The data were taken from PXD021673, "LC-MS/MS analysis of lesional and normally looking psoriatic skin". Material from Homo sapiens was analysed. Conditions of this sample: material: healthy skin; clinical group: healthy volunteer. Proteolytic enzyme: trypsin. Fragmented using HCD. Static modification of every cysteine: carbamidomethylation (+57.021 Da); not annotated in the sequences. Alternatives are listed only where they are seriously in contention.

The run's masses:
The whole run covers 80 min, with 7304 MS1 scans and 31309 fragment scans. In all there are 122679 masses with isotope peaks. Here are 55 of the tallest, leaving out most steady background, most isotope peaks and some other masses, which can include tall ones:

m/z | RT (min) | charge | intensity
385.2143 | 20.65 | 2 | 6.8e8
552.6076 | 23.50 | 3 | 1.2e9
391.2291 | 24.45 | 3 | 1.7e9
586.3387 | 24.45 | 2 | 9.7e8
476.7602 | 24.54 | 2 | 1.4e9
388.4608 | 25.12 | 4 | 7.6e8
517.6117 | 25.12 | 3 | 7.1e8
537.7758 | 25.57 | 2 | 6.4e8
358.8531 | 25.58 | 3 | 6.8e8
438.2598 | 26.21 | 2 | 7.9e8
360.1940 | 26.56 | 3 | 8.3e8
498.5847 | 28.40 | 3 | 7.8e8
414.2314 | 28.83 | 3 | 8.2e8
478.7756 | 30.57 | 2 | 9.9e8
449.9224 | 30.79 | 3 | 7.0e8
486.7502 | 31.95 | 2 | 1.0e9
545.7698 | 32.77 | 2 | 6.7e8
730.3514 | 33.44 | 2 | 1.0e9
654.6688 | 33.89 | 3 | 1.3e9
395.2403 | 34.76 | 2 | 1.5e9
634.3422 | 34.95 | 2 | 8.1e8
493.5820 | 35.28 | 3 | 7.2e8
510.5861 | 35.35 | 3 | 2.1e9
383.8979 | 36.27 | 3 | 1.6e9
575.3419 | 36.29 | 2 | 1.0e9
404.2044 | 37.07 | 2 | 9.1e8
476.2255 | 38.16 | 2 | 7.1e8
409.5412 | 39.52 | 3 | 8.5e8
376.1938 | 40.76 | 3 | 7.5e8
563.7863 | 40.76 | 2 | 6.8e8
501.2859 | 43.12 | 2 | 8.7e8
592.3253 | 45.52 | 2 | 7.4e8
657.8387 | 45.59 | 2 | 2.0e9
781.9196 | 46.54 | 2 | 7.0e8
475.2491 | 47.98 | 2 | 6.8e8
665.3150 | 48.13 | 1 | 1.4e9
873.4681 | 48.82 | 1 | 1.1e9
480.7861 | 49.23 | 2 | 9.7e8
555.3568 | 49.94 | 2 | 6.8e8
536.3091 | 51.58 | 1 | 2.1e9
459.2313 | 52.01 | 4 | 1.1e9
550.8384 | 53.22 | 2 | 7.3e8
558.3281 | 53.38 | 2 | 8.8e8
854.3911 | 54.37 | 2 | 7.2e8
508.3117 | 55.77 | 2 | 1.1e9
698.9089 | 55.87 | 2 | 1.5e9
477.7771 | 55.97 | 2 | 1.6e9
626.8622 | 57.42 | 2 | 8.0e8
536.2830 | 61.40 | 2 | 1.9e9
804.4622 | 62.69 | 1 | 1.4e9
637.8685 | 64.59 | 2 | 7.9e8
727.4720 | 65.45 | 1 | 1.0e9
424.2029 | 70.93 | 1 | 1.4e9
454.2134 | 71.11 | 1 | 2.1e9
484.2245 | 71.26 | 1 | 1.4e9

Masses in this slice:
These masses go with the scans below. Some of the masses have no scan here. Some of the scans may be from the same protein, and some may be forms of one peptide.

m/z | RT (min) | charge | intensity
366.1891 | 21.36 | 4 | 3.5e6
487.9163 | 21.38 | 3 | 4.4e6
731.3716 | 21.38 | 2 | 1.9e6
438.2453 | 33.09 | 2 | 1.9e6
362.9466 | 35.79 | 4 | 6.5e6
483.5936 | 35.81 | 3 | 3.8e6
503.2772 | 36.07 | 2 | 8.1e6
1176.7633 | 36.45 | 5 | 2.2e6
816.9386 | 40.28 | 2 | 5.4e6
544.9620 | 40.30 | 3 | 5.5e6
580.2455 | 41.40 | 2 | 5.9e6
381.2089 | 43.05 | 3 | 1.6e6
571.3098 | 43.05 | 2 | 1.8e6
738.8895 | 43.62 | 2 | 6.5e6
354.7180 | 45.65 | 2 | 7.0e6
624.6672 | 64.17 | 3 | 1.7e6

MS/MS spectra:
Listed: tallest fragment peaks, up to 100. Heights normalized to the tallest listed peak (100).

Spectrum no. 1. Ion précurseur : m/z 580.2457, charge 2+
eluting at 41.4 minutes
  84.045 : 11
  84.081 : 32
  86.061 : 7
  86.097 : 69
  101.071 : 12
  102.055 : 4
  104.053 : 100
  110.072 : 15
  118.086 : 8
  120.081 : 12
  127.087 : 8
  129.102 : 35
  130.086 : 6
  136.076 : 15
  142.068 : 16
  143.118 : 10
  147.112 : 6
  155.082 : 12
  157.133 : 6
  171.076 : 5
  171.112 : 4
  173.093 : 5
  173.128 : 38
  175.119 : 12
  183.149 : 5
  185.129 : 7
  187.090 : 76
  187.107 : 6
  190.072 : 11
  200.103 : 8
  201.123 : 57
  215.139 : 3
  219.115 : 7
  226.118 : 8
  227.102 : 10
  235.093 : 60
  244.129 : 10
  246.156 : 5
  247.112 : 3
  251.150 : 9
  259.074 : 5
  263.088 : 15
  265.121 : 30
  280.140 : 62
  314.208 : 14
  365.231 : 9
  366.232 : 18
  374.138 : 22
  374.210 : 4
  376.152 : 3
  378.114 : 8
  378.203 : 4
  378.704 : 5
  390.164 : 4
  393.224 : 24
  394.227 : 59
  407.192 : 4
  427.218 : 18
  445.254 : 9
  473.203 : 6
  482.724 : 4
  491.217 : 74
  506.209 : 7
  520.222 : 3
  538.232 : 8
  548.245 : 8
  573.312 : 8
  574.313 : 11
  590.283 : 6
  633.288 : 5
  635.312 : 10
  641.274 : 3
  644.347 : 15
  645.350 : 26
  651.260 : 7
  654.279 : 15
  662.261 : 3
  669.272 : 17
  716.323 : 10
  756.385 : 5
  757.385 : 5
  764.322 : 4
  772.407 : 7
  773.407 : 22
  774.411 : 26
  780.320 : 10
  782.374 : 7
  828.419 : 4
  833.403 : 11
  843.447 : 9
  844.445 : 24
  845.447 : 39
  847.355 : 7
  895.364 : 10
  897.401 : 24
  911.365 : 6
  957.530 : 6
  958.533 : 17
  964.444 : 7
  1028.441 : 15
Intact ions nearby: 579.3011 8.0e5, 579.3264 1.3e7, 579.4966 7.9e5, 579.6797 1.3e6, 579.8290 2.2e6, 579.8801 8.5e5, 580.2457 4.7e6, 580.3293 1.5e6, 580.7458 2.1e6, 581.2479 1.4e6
Shortlist:
1. MMDKYPEM[Oxidation]V, probability 99%
Assigned peaks: 118.09 [y1], 265.12 [y2], 491.22 [y4], 654.28 [y5], 782.37 [y6], 897.40 [y7], 1028.44 [y8], 263.09 [b2], 378.11 [b3], 506.21 [b4], 669.27 [b5], 895.36 [b7], 201.12 [y2-CH4SO], 247.11 [y2-H2O], 376.15 [y3-H2O], 427.22 [y4-CH4SO], 473.20 [y4-H2O], 590.28 [y5-CH4SO], 833.40 [y7-CH4SO], 964.44 [y8-CH4SO], 651.26 [b5-H2O], 235.09 [a2], 641.27 [a5], 548.25 [precursor-CH4SO++], 374.14 [internal PEM[Oxidation]], 390.16 [internal YPE], 407.19 [internal DKY], 538.23 [internal MDKY], 84.05 [E-H2O immonium], 84.08 [K-NH3 immonium], 102.06 [E immonium], 104.05 [M immonium], 136.08 [Y immonium]

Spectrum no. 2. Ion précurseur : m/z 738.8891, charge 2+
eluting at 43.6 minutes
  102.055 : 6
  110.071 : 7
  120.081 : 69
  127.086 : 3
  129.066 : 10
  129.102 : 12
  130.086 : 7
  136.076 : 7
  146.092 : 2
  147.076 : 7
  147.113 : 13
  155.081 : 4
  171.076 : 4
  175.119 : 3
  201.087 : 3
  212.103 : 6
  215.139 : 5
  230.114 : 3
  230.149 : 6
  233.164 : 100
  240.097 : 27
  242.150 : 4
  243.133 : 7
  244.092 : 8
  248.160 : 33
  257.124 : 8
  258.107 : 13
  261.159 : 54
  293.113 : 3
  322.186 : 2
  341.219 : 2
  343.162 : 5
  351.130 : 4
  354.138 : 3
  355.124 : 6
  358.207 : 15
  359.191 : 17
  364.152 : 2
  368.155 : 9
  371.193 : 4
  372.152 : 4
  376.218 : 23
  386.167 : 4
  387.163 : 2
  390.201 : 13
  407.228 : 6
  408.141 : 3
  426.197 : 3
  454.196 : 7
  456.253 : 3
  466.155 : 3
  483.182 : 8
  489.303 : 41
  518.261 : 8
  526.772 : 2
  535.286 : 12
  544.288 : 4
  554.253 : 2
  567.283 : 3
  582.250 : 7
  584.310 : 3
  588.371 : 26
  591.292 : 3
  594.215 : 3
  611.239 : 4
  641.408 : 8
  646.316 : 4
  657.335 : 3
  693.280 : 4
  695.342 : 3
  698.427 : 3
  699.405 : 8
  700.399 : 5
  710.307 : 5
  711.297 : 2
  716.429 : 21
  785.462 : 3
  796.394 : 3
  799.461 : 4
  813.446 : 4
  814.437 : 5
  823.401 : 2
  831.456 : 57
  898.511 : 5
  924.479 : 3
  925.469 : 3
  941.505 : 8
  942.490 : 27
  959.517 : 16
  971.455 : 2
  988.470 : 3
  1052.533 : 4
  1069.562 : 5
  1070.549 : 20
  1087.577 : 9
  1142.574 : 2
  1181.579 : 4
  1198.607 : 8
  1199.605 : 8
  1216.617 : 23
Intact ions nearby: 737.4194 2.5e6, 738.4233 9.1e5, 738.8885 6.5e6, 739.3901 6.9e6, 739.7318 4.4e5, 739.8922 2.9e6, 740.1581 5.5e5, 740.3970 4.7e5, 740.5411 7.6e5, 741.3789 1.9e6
Shortlist:
1. FLEQQNQVLETK, probability 99%
Assigned peaks: 147.11 [y1], 248.16 [y2], 831.46 [y7], 959.52 [y8], 1087.58 [y9], 544.29 [y9++], 1216.62 [y10], 261.16 [b2], 390.20 [b3], 518.26 [b4], 646.32 [b5], 129.10 [y1-H2O], 130.09 [y1-NH3], 230.15 [y2-H2O], 359.19 [y3-H2O], 699.41 [y6-H2O], 813.45 [y7-H2O], 814.44 [y7-NH3], 407.23 [y7-H2O++], 941.51 [y8-H2O], 942.49 [y8-NH3], 1069.56 [y9-H2O], 1070.55 [y9-NH3], 535.29 [y9-H2O++], 1198.61 [y10-H2O], 233.16 [a2], 215.14 [internal LE-CO], 230.11 [internal EQ-CO], 240.10 [internal EQ-H2O], 243.13 [internal LE], 257.12 [internal QQ], 258.11 [internal EQ], 341.22 [internal QVL], 368.16 [internal EQQ-H2O], 371.19 [internal LEQ], 386.17 [internal EQQ], 102.06 [E immonium], 120.08 [F immonium], 1199.61 [y10-H2O iso1]

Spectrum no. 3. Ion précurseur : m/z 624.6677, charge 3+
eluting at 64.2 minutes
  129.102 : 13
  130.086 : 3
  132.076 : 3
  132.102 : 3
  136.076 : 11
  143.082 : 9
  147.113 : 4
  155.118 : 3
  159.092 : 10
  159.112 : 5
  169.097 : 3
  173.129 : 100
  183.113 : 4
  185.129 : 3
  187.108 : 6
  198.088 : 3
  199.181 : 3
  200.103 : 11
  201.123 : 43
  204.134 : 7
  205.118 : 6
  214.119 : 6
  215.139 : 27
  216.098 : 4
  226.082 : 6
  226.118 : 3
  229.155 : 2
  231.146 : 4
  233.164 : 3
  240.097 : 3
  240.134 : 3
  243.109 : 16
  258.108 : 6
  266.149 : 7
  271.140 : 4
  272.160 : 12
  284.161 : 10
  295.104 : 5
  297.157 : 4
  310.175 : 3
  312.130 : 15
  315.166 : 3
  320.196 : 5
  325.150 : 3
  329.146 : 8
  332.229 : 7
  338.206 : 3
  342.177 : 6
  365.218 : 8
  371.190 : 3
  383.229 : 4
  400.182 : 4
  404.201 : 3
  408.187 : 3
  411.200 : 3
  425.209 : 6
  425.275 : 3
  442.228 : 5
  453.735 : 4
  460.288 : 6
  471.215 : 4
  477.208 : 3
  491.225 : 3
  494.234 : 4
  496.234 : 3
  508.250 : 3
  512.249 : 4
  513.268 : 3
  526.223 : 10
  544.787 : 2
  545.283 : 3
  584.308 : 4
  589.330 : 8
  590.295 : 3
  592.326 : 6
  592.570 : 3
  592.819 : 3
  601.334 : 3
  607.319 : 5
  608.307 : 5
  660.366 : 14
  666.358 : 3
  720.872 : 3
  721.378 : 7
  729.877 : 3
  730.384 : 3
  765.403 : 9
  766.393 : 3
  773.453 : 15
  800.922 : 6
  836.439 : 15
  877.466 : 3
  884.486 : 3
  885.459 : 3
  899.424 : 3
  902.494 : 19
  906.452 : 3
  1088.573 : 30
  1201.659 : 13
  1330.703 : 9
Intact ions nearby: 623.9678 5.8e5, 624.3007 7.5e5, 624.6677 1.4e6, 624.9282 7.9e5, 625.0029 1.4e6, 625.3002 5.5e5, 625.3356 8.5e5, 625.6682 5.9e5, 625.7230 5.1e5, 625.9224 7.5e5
Shortlist:
1. SLAAAQELWELAEQKGK, probability 99%
Assigned peaks: 147.11 [y1], 204.13 [y2], 332.23 [y3], 460.29 [y4], 589.33 [y5], 660.37 [y6], 773.45 [y7], 902.49 [y8], 1088.57 [y9], 544.79 [y9++], 1201.66 [y10], 601.33 [y10++], 1330.70 [y11], 729.88 [y12++], 765.40 [y13++], 800.92 [y14++], 836.44 [y15++], 201.12 [b2], 272.16 [b3], 129.10 [y1-H2O], 130.09 [y1-NH3], 187.11 [y2-NH3], 884.49 [y8-H2O], 592.33 [y10-H2O++], 592.82 [y10-NH3++], 720.87 [y12-H2O++], 183.11 [b2-H2O], 173.13 [a2], 143.08 [internal AA], 185.13 [internal LA], 200.10 [internal AQ], 214.12 [internal AAA], 240.10 [internal QE-H2O], 258.11 [internal QE], 271.14 [internal AAQ], 329.15 [internal AQE], 342.18 [internal AAAQ], 371.19 [internal QEL], 400.18 [internal AAQE], 442.23 [internal AQEL], 159.09 [W immonium], 730.38 [y12++ iso1]

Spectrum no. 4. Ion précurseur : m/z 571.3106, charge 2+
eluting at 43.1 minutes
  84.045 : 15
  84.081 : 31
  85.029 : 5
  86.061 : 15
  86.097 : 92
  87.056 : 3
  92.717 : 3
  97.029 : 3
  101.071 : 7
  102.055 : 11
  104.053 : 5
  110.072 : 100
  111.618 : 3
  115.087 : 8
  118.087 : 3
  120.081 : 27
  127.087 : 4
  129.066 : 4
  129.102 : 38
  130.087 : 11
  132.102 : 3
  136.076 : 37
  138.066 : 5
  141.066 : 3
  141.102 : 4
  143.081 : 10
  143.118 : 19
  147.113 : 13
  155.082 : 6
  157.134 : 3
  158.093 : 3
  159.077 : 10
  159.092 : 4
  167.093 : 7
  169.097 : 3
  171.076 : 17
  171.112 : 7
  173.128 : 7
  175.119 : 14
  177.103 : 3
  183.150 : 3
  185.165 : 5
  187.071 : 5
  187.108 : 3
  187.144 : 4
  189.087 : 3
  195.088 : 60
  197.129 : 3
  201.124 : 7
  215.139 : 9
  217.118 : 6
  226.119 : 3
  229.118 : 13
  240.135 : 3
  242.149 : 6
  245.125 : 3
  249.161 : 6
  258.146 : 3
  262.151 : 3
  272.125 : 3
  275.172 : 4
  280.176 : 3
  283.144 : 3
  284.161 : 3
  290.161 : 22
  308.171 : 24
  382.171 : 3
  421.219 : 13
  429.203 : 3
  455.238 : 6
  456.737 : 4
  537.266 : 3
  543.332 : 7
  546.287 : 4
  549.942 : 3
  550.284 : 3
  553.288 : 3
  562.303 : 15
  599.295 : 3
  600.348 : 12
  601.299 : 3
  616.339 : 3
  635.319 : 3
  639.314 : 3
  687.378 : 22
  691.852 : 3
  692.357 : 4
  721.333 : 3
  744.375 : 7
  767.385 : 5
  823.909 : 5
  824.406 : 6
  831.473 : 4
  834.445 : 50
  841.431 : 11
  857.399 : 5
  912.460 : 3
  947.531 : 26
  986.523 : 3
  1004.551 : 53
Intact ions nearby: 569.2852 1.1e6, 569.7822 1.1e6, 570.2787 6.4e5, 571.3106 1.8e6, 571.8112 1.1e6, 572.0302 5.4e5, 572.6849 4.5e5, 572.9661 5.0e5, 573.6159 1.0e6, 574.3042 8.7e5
Shortlist:
1. HGIFSGPAISR, probability 99%
Assigned peaks: 175.12 [y1], 262.15 [y2], 600.35 [y6], 687.38 [y7], 834.45 [y8], 947.53 [y9], 1004.55 [y10], 195.09 [b2], 308.17 [b3], 455.24 [b4], 599.30 [b6], 767.39 [b8], 158.09 [y1-NH3], 245.13 [y2-NH3], 290.16 [b3-H2O], 167.09 [a2], 280.18 [a3], 562.30 [precursor-H2O++], 127.09 [internal GP-CO], 141.10 [internal PA-CO], 143.12 [internal GI-CO], 155.08 [internal GP], 169.10 [internal PA], 171.11 [internal GI], 173.13 [internal IS-CO], 201.12 [internal IS], 226.12 [internal GPA], 86.10 [L/I immonium], 110.07 [H immonium], 120.08 [F immonium]

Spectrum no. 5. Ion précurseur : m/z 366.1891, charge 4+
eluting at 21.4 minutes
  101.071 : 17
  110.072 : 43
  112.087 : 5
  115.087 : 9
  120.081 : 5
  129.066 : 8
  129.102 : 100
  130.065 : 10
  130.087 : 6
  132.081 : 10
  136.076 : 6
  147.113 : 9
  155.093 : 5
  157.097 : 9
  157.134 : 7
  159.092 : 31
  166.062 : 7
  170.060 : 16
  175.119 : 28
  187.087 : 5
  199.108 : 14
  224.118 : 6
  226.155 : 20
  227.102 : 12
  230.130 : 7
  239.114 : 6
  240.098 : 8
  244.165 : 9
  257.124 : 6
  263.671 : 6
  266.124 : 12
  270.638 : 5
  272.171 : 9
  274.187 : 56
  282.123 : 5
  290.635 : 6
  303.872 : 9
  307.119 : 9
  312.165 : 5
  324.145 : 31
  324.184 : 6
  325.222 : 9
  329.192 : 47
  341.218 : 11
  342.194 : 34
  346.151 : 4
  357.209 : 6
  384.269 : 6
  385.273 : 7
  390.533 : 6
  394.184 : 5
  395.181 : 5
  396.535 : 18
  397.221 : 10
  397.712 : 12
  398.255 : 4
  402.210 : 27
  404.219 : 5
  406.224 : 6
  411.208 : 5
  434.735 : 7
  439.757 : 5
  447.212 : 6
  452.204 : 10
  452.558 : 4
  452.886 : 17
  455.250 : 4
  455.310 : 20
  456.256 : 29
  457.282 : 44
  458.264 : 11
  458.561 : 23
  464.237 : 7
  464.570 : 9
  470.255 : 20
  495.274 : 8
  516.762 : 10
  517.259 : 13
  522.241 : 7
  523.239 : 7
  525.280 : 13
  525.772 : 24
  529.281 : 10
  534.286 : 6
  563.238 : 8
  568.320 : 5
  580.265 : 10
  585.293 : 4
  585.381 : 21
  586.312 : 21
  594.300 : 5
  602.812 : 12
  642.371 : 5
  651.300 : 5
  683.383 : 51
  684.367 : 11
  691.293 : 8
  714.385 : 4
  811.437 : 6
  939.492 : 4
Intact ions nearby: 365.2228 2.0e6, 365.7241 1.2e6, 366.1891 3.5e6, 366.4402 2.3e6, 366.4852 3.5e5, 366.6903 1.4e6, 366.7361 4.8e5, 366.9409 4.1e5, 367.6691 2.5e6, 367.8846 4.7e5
Shortlist:
1. AWHQQQPEKGPR, probability 99%
Assigned peaks: 175.12 [y1], 272.17 [y2], 329.19 [y3], 457.28 [y4], 683.38 [y6], 342.19 [y6++], 811.44 [y7], 406.22 [y7++], 939.49 [y8], 470.26 [y8++], 534.29 [y9++], 602.81 [y10++], 402.21 [y10+++], 464.24 [y11+++], 395.18 [b3], 523.24 [b4], 651.30 [b5], 312.17 [y3-NH3], 568.32 [y5-H2O], 397.22 [y7-H2O++], 397.71 [y7-NH3++], 525.28 [y9-H2O++], 525.77 [y9-NH3++], 594.30 [y10-NH3++], 230.13 [a2], 394.18 [internal HQQ], 452.20 [internal WHQ], 522.24 [internal HQQQ], 580.27 [internal WHQQ], 101.07 [Q immonium], 110.07 [H immonium], 112.09 [R-NH3 immonium], 159.09 [W immonium], 464.57 [y11+++ iso1]

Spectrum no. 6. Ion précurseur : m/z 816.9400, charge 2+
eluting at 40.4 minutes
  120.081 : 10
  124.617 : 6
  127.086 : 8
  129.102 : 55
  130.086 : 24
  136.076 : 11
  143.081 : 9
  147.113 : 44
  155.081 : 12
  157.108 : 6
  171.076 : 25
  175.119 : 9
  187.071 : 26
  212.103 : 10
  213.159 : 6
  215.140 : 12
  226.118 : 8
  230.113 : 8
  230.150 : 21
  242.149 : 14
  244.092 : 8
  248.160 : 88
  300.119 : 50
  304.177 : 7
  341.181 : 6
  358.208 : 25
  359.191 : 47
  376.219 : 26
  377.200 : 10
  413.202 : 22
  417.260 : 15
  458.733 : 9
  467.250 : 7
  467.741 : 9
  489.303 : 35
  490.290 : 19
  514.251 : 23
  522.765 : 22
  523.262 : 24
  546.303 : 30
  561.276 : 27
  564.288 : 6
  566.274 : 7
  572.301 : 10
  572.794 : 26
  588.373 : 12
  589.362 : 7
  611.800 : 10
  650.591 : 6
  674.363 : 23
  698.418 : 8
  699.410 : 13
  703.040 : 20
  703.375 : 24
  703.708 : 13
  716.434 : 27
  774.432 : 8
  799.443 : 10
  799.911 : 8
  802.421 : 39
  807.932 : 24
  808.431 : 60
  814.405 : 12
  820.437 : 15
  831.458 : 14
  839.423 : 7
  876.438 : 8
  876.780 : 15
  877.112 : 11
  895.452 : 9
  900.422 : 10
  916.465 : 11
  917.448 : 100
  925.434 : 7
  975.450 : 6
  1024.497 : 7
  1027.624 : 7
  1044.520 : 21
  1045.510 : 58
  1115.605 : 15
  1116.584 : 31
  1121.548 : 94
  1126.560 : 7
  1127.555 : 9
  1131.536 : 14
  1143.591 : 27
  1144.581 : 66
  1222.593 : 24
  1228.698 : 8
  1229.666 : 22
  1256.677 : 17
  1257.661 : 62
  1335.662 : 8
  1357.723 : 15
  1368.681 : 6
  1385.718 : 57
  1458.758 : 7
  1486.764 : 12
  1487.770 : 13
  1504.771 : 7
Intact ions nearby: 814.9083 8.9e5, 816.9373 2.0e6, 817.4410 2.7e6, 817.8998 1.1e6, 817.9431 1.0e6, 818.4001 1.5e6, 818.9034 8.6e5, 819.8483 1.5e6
Against scan 2, the neutral mass is about 156.10 Da heavier. The peaks in common include scan 2's y1, y2 and y7. Moved by the same mass: that scan's b2 to 417.26 (b3 here), b3 to 546.30 (b4 here), b4 to 674.36 (b5 here), b5 to 802.42 (b6 here).
Shortlist:
1. RFLEQQNQVLETK, probability 99%
Assigned peaks: 147.11 [y1], 248.16 [y2], 377.20 [y3], 490.29 [y4], 831.46 [y7], 304.18 [b2], 417.26 [b3], 546.30 [b4], 674.36 [b5], 802.42 [b6], 916.47 [b7], 458.73 [b7++], 1044.52 [b8], 522.77 [b8++], 1143.59 [b9], 572.30 [b9++], 1256.68 [b10], 1385.72 [b11], 1486.76 [b12], 129.10 [y1-H2O], 130.09 [y1-NH3], 230.15 [y2-H2O], 359.19 [y3-H2O], 699.41 [y6-H2O], 1458.76 [y12-H2O], 514.25 [b8-NH3++], 1126.56 [b9-NH3], 1368.68 [b11-NH3], 1357.72 [a11], 807.93 [precursor-H2O++], 808.43 [precursor-NH3++], 120.08 [F immonium], 1127.56 [b9-NH3 iso1], 1487.77 [b12 iso1]

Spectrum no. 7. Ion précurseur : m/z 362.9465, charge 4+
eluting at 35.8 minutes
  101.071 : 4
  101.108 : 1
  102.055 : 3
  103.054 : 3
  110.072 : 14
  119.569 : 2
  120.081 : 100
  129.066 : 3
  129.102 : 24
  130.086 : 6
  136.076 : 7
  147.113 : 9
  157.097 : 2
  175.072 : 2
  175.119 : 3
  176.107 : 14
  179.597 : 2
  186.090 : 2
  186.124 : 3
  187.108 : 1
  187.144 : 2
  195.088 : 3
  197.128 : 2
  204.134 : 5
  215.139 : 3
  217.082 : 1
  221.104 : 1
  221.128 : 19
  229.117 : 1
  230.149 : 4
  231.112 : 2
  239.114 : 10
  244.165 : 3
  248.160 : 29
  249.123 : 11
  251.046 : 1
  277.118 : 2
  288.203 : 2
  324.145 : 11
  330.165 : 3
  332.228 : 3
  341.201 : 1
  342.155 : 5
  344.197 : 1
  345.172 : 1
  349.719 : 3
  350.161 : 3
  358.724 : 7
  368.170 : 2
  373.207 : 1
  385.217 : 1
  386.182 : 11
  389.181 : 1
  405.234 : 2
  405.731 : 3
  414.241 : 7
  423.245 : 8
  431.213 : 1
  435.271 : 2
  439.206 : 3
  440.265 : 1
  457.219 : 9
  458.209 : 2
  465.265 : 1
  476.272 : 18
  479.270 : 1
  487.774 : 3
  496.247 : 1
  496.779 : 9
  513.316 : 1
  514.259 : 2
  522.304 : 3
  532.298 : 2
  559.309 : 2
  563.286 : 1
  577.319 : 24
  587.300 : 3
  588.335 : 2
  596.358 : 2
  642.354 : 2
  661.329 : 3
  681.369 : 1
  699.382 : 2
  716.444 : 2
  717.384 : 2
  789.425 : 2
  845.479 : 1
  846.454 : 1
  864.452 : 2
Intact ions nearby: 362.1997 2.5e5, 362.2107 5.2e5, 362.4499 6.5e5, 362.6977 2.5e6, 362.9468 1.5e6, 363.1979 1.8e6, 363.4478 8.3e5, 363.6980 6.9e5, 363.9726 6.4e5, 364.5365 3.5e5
Shortlist:
1. HTFAFELRDKGK, probability 99%
Assigned peaks: 147.11 [y1], 204.13 [y2], 332.23 [y3], 716.44 [y6], 358.72 [y6++], 845.48 [y7], 423.25 [y7++], 496.78 [y8++], 532.30 [y9++], 239.11 [b2], 386.18 [b3], 457.22 [b4], 129.10 [y1-H2O], 130.09 [y1-NH3], 186.12 [y2-H2O], 187.11 [y2-NH3], 349.72 [y6-H2O++], 414.24 [y7-H2O++], 487.77 [y8-H2O++], 221.10 [b2-H2O], 368.17 [b3-H2O], 439.21 [b4-H2O], 221.13 [internal TF-CO], 231.11 [internal TF-H2O], 249.12 [internal TF], 277.12 [internal FE], 385.22 [internal LRD], 513.32 [internal LRDK], 514.26 [internal ELRD], 101.11 [K immonium], 102.06 [E immonium], 110.07 [H immonium], 120.08 [F immonium]

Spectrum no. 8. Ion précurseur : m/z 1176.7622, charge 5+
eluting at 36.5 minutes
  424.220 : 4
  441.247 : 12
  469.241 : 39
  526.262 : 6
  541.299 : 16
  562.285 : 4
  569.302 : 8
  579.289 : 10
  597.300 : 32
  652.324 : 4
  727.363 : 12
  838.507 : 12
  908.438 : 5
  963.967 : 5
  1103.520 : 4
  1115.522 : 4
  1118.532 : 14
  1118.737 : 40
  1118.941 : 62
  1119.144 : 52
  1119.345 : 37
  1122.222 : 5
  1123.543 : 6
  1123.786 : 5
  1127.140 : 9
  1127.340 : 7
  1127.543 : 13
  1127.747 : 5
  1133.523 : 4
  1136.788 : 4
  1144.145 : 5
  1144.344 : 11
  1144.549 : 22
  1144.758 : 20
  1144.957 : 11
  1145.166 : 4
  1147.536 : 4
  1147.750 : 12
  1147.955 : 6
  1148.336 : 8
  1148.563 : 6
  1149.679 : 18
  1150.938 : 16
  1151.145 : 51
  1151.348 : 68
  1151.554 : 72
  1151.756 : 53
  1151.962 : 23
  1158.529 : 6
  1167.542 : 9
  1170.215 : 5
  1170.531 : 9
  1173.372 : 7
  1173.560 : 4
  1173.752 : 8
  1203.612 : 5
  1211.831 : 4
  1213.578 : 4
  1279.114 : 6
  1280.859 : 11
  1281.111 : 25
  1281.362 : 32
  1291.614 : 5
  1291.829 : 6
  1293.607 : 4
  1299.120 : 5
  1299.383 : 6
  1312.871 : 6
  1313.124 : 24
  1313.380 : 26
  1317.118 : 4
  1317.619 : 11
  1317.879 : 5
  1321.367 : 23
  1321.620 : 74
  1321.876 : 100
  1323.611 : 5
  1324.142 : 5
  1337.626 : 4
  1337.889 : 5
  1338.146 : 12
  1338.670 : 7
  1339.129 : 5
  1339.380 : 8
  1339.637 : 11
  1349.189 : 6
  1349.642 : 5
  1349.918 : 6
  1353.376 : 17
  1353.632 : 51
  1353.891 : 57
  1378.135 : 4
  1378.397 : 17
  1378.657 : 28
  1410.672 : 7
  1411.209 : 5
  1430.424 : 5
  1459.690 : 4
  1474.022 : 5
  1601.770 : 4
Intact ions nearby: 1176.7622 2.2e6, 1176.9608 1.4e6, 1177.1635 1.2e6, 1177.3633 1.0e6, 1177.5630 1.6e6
Shortlist: no peptide assigned

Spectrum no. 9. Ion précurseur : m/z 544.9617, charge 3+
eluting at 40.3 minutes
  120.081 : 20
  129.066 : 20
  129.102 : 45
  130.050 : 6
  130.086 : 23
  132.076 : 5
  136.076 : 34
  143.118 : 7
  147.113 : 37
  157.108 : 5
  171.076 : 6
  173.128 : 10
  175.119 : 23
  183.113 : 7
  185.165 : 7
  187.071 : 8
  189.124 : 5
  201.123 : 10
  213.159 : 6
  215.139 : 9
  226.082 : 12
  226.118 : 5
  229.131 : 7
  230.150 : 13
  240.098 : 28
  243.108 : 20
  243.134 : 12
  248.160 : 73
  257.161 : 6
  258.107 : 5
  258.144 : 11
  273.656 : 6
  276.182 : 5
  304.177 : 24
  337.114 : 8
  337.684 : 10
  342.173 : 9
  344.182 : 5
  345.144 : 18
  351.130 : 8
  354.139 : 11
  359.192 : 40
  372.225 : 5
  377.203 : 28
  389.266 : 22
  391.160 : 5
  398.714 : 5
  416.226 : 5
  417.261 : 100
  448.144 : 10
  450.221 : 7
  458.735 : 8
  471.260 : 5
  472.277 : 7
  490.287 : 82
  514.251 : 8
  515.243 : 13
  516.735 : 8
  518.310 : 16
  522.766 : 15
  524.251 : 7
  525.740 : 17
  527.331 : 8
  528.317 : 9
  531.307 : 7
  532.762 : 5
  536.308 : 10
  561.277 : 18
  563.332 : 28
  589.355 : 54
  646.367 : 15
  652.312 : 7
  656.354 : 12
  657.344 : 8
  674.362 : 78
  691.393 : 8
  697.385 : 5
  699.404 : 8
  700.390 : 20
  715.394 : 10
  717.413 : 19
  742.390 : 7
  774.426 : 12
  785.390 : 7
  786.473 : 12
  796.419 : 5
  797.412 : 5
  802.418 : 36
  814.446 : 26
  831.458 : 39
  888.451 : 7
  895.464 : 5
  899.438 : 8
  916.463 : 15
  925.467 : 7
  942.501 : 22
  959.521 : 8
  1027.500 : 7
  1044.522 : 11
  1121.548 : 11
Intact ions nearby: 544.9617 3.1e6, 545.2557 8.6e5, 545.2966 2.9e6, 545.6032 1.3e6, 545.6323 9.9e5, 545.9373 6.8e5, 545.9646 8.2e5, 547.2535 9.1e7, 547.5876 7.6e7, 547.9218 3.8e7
The same neutral mass as scan 6, at another charge and at about the same time. Recurring here: scan 6's b7++, b8, b8++, y1, y2, y3, y4 and y7.
Shortlist:
1. RFLEQQNQVLETK, probability 99%
Assigned peaks: 147.11 [y1], 248.16 [y2], 377.20 [y3], 490.29 [y4], 589.36 [y5], 717.41 [y6], 831.46 [y7], 959.52 [y8], 304.18 [b2], 417.26 [b3], 273.66 [b4++], 674.36 [b5], 337.68 [b5++], 802.42 [b6], 916.46 [b7], 458.74 [b7++], 1044.52 [b8], 522.77 [b8++], 129.10 [y1-H2O], 130.09 [y1-NH3], 230.15 [y2-H2O], 359.19 [y3-H2O], 472.28 [y4-H2O], 699.40 [y6-H2O], 700.39 [y6-NH3], 471.26 [y8-H2O++], 656.35 [b5-H2O], 785.39 [b6-NH3], 899.44 [b7-NH3], 450.22 [b7-NH3++], 1027.50 [b8-NH3], 514.25 [b8-NH3++], 276.18 [a2], 389.27 [a3], 646.37 [a5], 774.43 [a6], 185.17 [internal VL-CO], 213.16 [internal VL], 215.14 [internal LE-CO], 240.10 [internal EQ-H2O], 243.11 [internal QN], 243.13 [internal LE], 258.11 [internal EQ], 344.18 [internal LET], 120.08 [F immonium]

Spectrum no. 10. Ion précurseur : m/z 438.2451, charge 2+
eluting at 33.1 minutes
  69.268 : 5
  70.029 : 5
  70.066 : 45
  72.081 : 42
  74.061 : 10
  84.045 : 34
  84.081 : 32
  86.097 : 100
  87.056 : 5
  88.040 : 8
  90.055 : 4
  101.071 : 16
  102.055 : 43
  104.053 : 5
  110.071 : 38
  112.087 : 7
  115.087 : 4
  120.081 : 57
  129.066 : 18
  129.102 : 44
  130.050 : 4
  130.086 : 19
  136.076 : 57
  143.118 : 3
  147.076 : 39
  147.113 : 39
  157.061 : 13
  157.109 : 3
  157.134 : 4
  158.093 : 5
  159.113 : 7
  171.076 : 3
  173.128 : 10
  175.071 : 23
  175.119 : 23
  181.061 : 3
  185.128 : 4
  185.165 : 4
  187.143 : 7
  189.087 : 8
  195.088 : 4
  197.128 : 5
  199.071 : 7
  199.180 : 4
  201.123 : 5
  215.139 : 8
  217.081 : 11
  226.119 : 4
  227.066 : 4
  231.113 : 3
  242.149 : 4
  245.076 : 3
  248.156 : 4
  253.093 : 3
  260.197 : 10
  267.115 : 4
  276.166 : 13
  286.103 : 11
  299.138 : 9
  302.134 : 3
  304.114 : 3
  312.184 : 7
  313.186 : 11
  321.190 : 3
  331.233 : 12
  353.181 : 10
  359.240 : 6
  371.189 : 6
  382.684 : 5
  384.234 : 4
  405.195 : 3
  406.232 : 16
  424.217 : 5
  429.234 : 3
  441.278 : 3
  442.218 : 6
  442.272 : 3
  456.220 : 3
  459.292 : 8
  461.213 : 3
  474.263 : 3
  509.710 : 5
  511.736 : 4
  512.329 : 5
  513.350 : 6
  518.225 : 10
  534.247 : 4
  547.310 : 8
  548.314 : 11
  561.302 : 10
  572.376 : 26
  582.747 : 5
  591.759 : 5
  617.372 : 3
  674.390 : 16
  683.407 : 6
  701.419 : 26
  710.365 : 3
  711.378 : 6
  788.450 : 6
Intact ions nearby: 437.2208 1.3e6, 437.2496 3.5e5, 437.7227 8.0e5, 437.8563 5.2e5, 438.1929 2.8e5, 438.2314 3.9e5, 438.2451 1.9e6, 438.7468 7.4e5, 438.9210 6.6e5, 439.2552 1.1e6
Shortlist:
1. SSELQAIK, probability 99%
Assigned peaks: 147.11 [y1], 260.20 [y2], 331.23 [y3], 459.29 [y4], 572.38 [y5], 701.42 [y6], 788.45 [y7], 175.07 [b2], 304.11 [b3], 129.10 [y1-H2O], 130.09 [y1-NH3], 441.28 [y4-H2O], 683.41 [y6-H2O], 157.06 [b2-H2O], 286.10 [b3-H2O], 147.08 [a2], 313.19 [internal LQA], 84.05 [E-H2O immonium], 84.08 [K-NH3 immonium], 86.10 [L/I immonium], 101.07 [Q immonium], 102.06 [E immonium]

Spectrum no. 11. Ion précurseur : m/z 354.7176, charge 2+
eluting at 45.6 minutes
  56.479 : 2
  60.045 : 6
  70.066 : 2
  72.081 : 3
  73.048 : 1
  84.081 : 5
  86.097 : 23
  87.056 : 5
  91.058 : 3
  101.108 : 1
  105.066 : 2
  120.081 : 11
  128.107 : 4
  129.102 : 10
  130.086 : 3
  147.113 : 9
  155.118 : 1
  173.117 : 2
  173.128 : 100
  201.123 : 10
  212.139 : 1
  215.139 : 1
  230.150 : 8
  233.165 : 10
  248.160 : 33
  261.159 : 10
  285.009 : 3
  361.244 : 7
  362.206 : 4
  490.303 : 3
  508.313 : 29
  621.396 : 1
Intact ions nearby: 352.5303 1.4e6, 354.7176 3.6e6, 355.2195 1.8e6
Shortlist: unassigned

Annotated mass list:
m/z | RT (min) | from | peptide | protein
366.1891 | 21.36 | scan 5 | AWHQQQPEKGPR | IGLV4-69
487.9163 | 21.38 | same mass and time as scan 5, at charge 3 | AWHQQQPEKGPR | IGLV4-69
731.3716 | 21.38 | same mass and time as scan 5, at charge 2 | AWHQQQPEKGPR | IGLV4-69
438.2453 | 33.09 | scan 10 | SSELQAIK | RALY
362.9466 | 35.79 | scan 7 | HTFAFELRDKGK | CPA3
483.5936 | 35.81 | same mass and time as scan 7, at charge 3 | HTFAFELRDKGK | CPA3
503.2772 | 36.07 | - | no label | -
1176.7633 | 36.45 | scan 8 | no label | -
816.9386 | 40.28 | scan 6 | RFLEQQNQVLETK | KRT73 (or a close relative)
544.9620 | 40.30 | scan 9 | RFLEQQNQVLETK | KRT73 (or a close relative)
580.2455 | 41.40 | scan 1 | MMDKYPEM[Oxidation]V | CPA3
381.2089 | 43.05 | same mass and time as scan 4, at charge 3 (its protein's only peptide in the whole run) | HGIFSGPAISR | PRPS1 (or a close relative) (rests on one peptide)
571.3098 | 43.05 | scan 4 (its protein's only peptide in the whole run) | HGIFSGPAISR | PRPS1 (or a close relative) (rests on one peptide)
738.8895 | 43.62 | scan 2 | FLEQQNQVLETK | KRT73 (or a close relative)
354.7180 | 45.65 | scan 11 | no label | -
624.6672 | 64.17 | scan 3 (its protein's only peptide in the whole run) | SLAAAQELWELAEQKGK | BLVRA (rests on one peptide)

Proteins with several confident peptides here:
- Scans 1 and 7: 2 peptides of Mast cell carboxypeptidase A (CPA3, P15088). These scans cover residues 132-140 and 373-384 of its 417 residues.
- Scans 2, 6 and 9: 2 peptides of Keratin, type II cytoskeletal 73 (KRT73, Q86Y46). These scans cover residues 151-163 of its 540 residues. Each could also come from a close relative.